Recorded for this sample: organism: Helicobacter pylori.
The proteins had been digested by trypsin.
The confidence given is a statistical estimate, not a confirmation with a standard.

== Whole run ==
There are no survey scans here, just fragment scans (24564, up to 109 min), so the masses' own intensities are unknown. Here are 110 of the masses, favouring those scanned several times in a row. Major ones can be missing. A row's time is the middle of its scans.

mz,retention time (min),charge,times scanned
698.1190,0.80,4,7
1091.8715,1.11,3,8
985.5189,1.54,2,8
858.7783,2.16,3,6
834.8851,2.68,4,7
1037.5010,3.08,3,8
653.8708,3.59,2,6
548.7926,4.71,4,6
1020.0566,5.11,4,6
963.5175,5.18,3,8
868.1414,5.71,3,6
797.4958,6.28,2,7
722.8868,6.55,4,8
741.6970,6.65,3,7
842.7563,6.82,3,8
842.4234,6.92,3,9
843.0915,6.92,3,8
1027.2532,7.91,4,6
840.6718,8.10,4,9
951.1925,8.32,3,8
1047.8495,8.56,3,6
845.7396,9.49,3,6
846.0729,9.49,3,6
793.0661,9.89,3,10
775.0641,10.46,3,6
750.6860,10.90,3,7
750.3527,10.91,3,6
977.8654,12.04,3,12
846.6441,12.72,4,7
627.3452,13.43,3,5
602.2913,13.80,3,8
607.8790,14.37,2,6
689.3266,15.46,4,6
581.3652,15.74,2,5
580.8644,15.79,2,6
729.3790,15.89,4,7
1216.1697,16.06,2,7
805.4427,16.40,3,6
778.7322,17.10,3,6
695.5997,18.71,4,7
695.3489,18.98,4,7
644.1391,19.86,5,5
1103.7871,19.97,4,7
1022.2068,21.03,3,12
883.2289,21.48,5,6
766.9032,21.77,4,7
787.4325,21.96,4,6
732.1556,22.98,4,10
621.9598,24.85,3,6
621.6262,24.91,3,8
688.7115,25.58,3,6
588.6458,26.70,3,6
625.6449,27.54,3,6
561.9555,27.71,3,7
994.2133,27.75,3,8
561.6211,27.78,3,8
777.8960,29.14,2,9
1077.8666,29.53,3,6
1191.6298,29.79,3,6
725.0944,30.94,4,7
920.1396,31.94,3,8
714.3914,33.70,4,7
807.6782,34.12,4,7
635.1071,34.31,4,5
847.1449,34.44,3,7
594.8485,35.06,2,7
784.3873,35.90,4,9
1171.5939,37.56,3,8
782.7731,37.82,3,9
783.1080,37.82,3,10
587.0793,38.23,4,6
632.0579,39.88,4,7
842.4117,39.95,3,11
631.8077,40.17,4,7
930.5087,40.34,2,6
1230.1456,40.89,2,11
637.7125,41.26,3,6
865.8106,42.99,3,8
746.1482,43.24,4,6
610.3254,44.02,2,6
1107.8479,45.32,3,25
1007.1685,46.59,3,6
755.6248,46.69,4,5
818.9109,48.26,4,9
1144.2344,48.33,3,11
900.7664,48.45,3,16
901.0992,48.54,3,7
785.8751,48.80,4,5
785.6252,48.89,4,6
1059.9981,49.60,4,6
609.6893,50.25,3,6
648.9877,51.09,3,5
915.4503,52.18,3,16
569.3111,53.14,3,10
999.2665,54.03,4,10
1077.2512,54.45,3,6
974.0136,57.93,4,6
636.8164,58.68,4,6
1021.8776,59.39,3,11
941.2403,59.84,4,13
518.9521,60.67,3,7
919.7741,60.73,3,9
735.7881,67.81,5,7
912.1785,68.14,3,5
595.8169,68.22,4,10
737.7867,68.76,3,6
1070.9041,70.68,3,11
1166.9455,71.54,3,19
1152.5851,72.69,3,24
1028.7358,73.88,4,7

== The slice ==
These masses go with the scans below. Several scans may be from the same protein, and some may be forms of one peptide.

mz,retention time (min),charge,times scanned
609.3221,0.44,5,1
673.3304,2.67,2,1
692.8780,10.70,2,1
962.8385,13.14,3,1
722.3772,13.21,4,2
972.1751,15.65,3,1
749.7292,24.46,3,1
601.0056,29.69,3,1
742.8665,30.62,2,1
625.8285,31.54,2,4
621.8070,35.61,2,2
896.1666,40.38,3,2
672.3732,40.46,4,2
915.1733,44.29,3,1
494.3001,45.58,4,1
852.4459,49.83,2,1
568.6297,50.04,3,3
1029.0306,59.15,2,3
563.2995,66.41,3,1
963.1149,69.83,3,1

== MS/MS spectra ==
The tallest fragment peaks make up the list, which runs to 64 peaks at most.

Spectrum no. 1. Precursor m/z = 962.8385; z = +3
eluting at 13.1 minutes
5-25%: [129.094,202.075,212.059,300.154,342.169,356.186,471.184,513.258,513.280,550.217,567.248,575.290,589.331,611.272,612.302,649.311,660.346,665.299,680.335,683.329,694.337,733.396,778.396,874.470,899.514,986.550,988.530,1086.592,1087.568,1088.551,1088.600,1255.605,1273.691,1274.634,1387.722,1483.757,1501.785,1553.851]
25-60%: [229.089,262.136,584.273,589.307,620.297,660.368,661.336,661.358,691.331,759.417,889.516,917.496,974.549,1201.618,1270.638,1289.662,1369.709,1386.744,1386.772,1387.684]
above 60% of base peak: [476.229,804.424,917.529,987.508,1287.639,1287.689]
Peaks accounted for:
262.136: y2
476.229: y4
589.331: y5
660.346: y6
759.417: y7
987.508: y9
1086.592: y10
1287.639: y12
1386.744: y13
620.297: b5
691.331: b6
804.424: b7
917.496: b8
974.549: b9
1088.551: b10
1387.684: b13
694.337: b13 2+
1270.638: y12-NH3
899.514: b8-H2O
1369.709: b13-H2O
1483.757: b14-NH3
229.089: internal NN
300.154: internal DAL
356.186: internal IGNA
Candidates:
1) KTQFDALIGNANNLVSNVNNVALDVDK 99%

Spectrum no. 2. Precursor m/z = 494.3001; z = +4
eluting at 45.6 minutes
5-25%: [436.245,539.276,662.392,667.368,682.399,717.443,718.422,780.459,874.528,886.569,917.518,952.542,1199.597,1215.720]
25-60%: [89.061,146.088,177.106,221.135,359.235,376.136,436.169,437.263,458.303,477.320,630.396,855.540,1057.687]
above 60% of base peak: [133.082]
Peaks accounted for:
359.235: y3
458.303: y4
630.396: y6
477.320: b4
1057.687: b10
855.540: b8-H2O
Candidates:
1) HLILPSIVLATVSTAVIAR 90%

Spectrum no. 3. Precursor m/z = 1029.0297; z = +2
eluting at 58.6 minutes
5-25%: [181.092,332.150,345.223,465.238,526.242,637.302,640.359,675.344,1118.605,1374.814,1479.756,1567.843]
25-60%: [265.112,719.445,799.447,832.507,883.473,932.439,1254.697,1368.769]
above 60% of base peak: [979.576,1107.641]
Peaks accounted for:
345.223: y3
832.507: y7
979.576: y8
1107.641: y9
1254.697: y10
1368.769: y11
Candidates:
1) EYPTPTNFQFLFNLGLR 90%

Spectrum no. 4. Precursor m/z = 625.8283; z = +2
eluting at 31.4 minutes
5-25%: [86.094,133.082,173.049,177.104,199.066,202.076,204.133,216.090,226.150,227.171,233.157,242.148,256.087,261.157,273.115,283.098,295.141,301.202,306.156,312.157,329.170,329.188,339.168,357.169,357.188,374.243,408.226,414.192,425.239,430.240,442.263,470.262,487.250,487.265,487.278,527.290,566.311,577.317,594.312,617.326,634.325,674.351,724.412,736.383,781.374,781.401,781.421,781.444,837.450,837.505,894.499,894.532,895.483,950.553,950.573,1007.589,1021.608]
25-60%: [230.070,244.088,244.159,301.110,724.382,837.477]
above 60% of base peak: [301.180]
Peaks accounted for: -
Candidates: none found

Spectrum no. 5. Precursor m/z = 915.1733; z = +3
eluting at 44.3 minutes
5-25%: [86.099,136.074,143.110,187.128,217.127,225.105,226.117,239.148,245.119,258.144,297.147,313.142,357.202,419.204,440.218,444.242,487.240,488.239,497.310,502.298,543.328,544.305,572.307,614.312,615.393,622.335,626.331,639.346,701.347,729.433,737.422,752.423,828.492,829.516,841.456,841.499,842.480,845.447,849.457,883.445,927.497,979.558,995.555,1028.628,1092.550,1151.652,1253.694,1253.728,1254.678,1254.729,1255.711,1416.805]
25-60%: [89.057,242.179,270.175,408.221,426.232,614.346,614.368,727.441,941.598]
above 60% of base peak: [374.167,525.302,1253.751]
Peaks accounted for:
502.298: y4
615.393: y5
729.433: y6
828.492: y7
941.598: y8
1028.628: y9
1253.728: y11
1416.805: y12
444.242: b4
543.328: b5
614.346: b6
727.441: b7
841.499: b8
258.144: y2-NH3
426.232: b4-H2O
525.302: b5-H2O
639.346: internal PQSLVN
86.099: immonium L/I
136.074: immonium Y
1254.729: y11 isotope
Candidates:
1) [+57.0215]-LVSSVALNPFELYPQSLVNLNIQK 40%
2) something unlisted 60%

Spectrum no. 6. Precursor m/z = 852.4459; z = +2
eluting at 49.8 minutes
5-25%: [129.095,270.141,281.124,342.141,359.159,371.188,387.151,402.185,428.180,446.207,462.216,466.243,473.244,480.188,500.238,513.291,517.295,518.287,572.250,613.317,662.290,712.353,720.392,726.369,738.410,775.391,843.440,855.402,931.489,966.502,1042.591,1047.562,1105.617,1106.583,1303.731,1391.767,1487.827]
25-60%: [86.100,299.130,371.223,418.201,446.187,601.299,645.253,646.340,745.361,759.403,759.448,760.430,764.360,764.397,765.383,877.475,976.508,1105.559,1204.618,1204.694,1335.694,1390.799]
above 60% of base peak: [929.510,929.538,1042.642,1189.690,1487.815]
Peaks accounted for:
517.295: y4
646.340: y5
929.538: y8
1189.690: y10
1303.731: y11
1487.815: y13
662.290: b6
371.223: y3-H2O
513.291: y9-NH3 2+
645.253: b6-NH3
843.440: precursor-H2O 2+
387.151: internal EQE
446.207: internal PSNF
500.238: internal LEQE
Candidates:
1) TDPSNFLGILEQEIK 99%

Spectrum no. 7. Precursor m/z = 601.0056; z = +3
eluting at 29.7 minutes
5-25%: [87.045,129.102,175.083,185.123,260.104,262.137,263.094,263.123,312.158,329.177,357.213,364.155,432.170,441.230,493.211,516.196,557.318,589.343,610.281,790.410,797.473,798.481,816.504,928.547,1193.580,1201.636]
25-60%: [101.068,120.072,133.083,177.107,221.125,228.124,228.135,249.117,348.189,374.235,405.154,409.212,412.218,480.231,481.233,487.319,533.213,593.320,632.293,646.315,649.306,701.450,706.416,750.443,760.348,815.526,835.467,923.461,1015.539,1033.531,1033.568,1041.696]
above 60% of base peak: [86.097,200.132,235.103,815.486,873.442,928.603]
Peaks accounted for:
374.235: y3
487.319: y4
701.450: y6
815.486: y7
228.135: b2
329.177: b3
632.293: b6
760.348: b7
873.442: b8
129.102: y1-H2O
357.213: y3-NH3
797.473: y7-H2O
798.481: y7-NH3
412.218: b4-H2O
432.170: internal TSDQ
86.097: immonium L/I
Candidates:
1) [+57.0215]-AVTTSDQILNTLLNLK 75%
2) something unlisted 25%

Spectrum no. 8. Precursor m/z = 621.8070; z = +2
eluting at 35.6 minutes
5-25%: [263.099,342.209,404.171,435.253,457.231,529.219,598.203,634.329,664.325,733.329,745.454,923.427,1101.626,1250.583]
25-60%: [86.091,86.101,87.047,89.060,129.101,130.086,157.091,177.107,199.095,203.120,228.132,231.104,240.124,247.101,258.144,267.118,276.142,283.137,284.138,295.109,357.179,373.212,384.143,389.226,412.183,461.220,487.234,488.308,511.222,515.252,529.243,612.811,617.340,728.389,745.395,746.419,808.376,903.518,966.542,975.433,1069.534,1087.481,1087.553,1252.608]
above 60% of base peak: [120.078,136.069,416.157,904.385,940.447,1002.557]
Peaks accounted for: -
Candidates: none found

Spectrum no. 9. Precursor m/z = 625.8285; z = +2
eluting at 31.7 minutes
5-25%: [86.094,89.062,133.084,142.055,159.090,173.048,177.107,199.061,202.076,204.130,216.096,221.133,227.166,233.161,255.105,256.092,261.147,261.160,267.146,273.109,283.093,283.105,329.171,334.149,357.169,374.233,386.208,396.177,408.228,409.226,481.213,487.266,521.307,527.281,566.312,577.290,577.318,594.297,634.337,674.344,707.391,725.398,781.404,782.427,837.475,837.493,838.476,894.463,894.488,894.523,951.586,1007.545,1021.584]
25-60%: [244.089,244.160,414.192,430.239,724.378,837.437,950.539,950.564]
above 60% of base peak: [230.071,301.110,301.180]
Peaks accounted for: -
Candidates: not identified

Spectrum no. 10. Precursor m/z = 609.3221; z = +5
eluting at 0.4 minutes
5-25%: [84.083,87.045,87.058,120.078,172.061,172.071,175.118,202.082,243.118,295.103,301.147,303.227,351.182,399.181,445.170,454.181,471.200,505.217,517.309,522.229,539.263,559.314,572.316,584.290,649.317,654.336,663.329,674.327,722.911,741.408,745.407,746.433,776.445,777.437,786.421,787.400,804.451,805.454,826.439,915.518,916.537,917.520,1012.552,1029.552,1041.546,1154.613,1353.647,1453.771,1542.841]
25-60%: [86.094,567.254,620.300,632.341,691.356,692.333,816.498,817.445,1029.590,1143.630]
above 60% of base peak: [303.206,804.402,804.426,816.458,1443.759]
Against scan 1, the neutral mass is about 156.08 Da heavier. The peaks in common include scan 1's b5 and b7. Shifted by that mass: scan 1's y5 to 745.407 (y6 here), y7 to 915.518 (y8 here), y13 to 1542.841 (y14 here).
Peaks accounted for:
175.118: y1
517.309: y4
632.341: y5
745.407: y6
816.458: y7
915.518: y8
1029.552: y9
1143.630: y10
572.316: y10 2+
1443.759: y13
1542.841: y14
620.300: b5
804.426: b7
917.520: b8
1012.552: y9-NH3
674.327: b6-NH3
786.421: b7-H2O
787.400: b7-NH3
86.094: immonium L/I
Candidates:
1) KTQFDALIGNANNLVSNVNNVALDVDKR 90%

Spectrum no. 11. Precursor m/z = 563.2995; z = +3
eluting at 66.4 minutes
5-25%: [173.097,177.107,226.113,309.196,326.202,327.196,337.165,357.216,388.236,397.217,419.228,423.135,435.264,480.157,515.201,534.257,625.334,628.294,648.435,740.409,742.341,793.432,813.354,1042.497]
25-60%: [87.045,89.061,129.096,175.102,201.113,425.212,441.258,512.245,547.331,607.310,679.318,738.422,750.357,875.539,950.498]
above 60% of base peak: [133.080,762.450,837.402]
Peaks accounted for:
435.264: y3
762.450: y6
875.539: y7
515.201: b5
628.294: b6
742.341: b7
Candidates:
1) DQGVDINALDVLFLR 90%

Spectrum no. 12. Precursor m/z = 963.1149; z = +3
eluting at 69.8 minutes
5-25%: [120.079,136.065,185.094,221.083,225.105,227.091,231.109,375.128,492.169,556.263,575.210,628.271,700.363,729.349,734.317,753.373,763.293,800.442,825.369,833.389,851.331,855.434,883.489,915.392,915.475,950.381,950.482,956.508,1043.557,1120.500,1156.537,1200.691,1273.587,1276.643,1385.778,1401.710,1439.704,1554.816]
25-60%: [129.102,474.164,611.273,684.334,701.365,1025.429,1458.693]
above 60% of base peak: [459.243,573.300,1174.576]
Peaks accounted for: -
Candidates: no peptide assigned

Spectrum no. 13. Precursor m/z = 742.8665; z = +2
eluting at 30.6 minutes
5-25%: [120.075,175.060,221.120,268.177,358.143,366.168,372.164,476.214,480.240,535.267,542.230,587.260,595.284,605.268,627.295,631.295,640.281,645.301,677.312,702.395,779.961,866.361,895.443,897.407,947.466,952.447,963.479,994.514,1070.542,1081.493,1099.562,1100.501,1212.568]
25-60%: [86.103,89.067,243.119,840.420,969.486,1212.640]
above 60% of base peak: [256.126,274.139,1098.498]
Peaks accounted for:
480.240: y4
840.420: y7
1098.498: y9
274.139: b3
645.301: b6
952.447: y8-NH3
1081.493: y9-NH3
256.126: b3-H2O
627.295: b6-H2O
476.214: internal VFND
Candidates:
1) SSVIEEVFNDFAK 70%
2) something unlisted 30%

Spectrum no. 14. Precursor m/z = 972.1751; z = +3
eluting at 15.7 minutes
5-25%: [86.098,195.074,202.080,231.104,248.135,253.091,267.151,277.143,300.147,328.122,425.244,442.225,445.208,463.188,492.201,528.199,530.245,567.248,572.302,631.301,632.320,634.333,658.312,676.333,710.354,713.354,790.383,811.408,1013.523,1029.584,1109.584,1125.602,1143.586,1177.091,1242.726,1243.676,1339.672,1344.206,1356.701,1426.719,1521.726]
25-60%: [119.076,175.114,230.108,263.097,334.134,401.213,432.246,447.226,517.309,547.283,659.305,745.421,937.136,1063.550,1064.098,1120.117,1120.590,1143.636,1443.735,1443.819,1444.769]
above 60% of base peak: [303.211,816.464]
Compared with scan 10, the neutral mass is about 128.07 Da lighter. The peaks in common include that scan's y4, y6, y7, y10 2+ and y13.
Peaks accounted for:
303.211: y2
517.309: y4
745.421: y6
816.464: y7
1029.584: y9
572.302: y10 2+
1356.701: y12
1443.735: y13
1063.550: y20 2+
492.201: b4
676.333: b6
401.213: y3-NH3
1125.602: y10-H2O
1339.672: y12-NH3
1426.719: y13-NH3
658.312: b6-H2O
659.305: b6-NH3
1013.523: b10-H2O
447.226: internal FDAL
86.098: immonium L/I
Candidates:
1) TQFDALIGNANNLVSNVNNVALDVDKR 90%

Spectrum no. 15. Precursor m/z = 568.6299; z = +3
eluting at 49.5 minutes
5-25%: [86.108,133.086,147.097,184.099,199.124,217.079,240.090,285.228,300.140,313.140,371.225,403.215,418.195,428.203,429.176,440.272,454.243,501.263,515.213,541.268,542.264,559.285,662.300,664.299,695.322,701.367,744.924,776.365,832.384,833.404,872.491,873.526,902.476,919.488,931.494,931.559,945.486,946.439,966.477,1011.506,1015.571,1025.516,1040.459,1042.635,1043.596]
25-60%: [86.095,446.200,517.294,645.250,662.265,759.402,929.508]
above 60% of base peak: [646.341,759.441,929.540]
The same neutral mass as scan 6, at another charge and at about the same time. Shared peaks include that scan's y4, y5 and y8.
Peaks accounted for:
517.294: y4
646.341: y5
872.491: y7
929.540: y8
1042.635: y9
217.079: b2
515.213: b5
832.384: b8
945.486: b9
371.225: y3-H2O
645.250: b6-NH3
559.285: internal PSNFL
86.095: immonium L/I
Candidates:
1) TDPSNFLGILEQEIK 99%

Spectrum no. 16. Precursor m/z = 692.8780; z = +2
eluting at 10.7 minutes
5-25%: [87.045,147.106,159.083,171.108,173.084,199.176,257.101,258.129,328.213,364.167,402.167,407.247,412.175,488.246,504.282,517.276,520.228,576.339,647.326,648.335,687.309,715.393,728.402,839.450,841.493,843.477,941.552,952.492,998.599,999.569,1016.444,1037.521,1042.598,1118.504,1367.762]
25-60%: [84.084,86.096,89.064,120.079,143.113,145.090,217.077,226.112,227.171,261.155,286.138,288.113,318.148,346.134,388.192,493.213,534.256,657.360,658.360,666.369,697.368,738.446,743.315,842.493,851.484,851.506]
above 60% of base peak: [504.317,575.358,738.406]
Peaks accounted for:
504.317: y4
575.358: y5
738.406: y6
851.506: y7
286.138: b3
534.256: b5
86.096: immonium L/I
120.079: immonium F
Candidates:
1) GLDTFLYAPFLK 90%

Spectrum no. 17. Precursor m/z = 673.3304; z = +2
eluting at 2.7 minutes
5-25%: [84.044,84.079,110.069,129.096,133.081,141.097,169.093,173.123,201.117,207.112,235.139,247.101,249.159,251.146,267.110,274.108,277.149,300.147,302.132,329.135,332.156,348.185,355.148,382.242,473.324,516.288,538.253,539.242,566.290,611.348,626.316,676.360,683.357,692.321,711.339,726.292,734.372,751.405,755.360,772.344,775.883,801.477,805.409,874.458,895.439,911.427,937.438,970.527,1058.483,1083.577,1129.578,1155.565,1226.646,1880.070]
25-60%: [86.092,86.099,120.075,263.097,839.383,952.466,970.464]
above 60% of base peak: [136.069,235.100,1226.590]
Peaks accounted for: -
Candidates: unknown

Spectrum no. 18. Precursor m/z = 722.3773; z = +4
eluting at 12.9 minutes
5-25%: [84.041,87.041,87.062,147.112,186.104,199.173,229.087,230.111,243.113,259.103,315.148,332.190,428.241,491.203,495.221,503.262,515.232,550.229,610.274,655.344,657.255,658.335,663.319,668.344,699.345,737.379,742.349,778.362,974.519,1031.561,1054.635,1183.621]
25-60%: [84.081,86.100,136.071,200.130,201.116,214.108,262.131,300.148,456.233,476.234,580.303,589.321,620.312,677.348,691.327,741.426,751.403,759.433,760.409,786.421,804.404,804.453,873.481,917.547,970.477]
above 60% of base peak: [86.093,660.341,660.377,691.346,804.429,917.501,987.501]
Same neutral mass as scan 1, at another charge and at about the same time. Recurring here: scan 1's b5, b6, b7, b8, y4, y5, y7 and y9.
Peaks accounted for:
147.112: y1
476.234: y4
589.321: y5
759.433: y7
873.481: y8
987.501: y9
620.312: b5
691.346: b6
804.429: b7
917.501: b8
974.519: b9
580.303: b11 2+
230.111: y4-NH3 2+
741.426: y7-H2O
970.477: y9-NH3
786.421: b7-H2O
84.081: immonium K-NH3
Candidates:
1) KTQFDALIGNANNLVSNVNNVALDVDK 90%

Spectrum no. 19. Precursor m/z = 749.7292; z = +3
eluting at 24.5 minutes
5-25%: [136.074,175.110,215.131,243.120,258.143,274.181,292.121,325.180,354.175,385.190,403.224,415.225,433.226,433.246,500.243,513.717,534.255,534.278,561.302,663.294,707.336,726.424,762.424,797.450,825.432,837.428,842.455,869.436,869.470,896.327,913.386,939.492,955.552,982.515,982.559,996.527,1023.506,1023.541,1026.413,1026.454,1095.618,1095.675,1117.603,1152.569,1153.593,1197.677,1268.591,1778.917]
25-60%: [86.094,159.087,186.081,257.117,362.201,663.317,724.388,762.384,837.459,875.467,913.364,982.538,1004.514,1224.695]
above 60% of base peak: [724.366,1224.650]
Peaks accounted for:
362.201: y3
433.246: y4
561.302: y5
724.366: y6
837.459: y7
1023.541: y8
1152.569: y9
1778.917: y14
939.492: y15 2+
869.436: b8
982.538: b9
1095.618: b10
1224.650: b11
762.424: b13 2+
258.143: y2-NH3
415.225: y4-H2O
707.336: y6-NH3
354.175: y6-NH3 2+
86.094: immonium L/I
136.074: immonium Y
Candidates:
1) ANALVDREIIEWLYQASQK 99%

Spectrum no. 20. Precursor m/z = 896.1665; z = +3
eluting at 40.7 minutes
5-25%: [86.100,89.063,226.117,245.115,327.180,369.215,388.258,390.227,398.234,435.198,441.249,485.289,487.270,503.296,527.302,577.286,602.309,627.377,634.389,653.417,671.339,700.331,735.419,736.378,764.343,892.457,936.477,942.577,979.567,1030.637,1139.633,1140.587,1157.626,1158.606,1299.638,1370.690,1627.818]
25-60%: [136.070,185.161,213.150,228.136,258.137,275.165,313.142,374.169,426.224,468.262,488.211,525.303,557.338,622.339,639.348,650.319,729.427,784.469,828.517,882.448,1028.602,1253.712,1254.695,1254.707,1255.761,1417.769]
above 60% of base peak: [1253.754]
Peaks accounted for:
388.258: y3
729.427: y6
1028.602: y9
1253.712: y11
627.377: y11 2+
557.338: b6
784.469: b8
1157.626: b11
1139.633: y10-NH3
369.215: b4-H2O
1140.587: b11-NH3
185.161: a2
86.100: immonium L/I
1254.707: y11 isotope
Candidates:
1) LVSSVALNPFELYPQSLVNLNIQK 90%

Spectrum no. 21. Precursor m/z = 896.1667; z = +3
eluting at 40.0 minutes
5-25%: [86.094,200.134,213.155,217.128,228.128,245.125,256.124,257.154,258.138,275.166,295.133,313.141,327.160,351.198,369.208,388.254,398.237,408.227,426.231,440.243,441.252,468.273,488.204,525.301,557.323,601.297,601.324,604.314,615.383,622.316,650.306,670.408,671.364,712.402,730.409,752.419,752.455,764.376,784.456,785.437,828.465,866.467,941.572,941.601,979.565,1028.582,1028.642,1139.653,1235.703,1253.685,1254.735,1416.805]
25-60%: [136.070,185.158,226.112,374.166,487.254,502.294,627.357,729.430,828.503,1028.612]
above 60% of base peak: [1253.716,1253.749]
The same precursor as scan 20. The peaks in common include scan 20's b8, y3, y6, y9 and y11.
Peaks accounted for:
275.166: y2
388.254: y3
502.294: y4
615.383: y5
729.430: y6
828.503: y7
941.572: y8
1028.612: y9
1253.716: y11
627.357: y11 2+
1416.805: y12
557.323: b6
670.408: b7
784.456: b8
1028.582: b10
712.402: y6-NH3
1139.653: y10-NH3
1235.703: y11-H2O
369.208: b4-H2O
468.273: b5-H2O
1253.685: b12-NH3
398.237: internal VALN
426.231: internal PQSL
487.254: internal PFEL
525.301: internal PQSLV
86.094: immonium L/I
Candidates:
1) LVSSVALNPFELYPQSLVNLNIQK 99%

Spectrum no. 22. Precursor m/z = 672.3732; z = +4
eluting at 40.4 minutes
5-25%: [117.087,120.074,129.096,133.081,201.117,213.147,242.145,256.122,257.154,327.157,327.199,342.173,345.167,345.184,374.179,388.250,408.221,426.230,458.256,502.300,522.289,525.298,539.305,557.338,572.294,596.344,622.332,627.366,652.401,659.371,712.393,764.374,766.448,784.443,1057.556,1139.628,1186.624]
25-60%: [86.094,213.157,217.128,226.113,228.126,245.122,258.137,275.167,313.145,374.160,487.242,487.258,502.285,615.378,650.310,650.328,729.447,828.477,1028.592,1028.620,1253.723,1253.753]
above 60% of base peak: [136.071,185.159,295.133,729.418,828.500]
Same neutral mass as scan 20, at another charge and at about the same time. Shared peaks include scan 20's b6, y3, y6, y9, y11 and y11 2+.
Peaks accounted for:
275.167: y2
388.250: y3
502.300: y4
615.378: y5
729.418: y6
828.500: y7
1028.620: y9
1253.723: y11
627.366: y11 2+
213.157: b2
557.338: b6
784.443: b8
1028.592: b10
712.393: y6-NH3
652.401: b7-H2O
766.448: b8-H2O
1139.628: b11-H2O
487.258: internal PFEL
86.094: immonium L/I
Candidates:
1) LVSSVALNPFELYPQSLVNLNIQK 99%

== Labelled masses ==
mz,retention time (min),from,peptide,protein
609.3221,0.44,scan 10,KTQFDALIGNANNLVSNVNNVALDVDKR,a variant or close relative of MCE family protein (A0A7K1P076)
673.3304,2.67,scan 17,unlabelled,-
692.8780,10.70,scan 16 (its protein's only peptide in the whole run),GLDTFLYAPFLK,mraY (rests on one peptide)
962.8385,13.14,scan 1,KTQFDALIGNANNLVSNVNNVALDVDK,a variant or close relative of MCE family protein (A0A7K1P076)
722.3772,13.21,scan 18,KTQFDALIGNANNLVSNVNNVALDVDK,a variant or close relative of MCE family protein (A0A7K1P076)
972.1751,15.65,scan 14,TQFDALIGNANNLVSNVNNVALDVDKR,a variant or close relative of MCE family protein (A0A7K1P076)
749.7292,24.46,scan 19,ANALVDREIIEWLYQASQK,a variant or close relative of ppk
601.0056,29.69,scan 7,[+57.0215]-AVTTSDQILNTLLNLK (uncertain),"flgE, if the peptide is right"
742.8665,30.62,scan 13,SSVIEEVFNDFAK (uncertain),"2-oxoacid:ferredoxin oxidoreductase subunit alpha (A0ABD7CCW7), if the peptide is right"
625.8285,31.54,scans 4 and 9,unlabelled,-
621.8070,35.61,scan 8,unlabelled,-
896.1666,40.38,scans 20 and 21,LVSSVALNPFELYPQSLVNLNIQK,a variant or close relative of glmM
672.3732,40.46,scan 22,LVSSVALNPFELYPQSLVNLNIQK,a variant or close relative of glmM
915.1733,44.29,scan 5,[+57.0215]-LVSSVALNPFELYPQSLVNLNIQK (only a guess),"a variant or close relative of glmM, if the peptide is right"
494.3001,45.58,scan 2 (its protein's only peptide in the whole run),HLILPSIVLATVSTAVIAR,dppB (rests on one peptide)
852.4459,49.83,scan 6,TDPSNFLGILEQEIK,Uncharacterized protein (A0A1Q9JCB1)
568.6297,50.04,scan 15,TDPSNFLGILEQEIK,Uncharacterized protein (A0A1Q9JCB1)
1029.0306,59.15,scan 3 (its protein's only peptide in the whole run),EYPTPTNFQFLFNLGLR,Outer membrane protein (A0A496JF80) (rests on one peptide)
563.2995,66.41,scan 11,DQGVDINALDVLFLR,a variant or close relative of mltG
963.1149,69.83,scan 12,unlabelled,-

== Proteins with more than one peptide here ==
- Scans 1, 10, 14 and 18: 3 peptides of MCE family protein (F7218_03135, A0A7K1P076) or of its close relatives.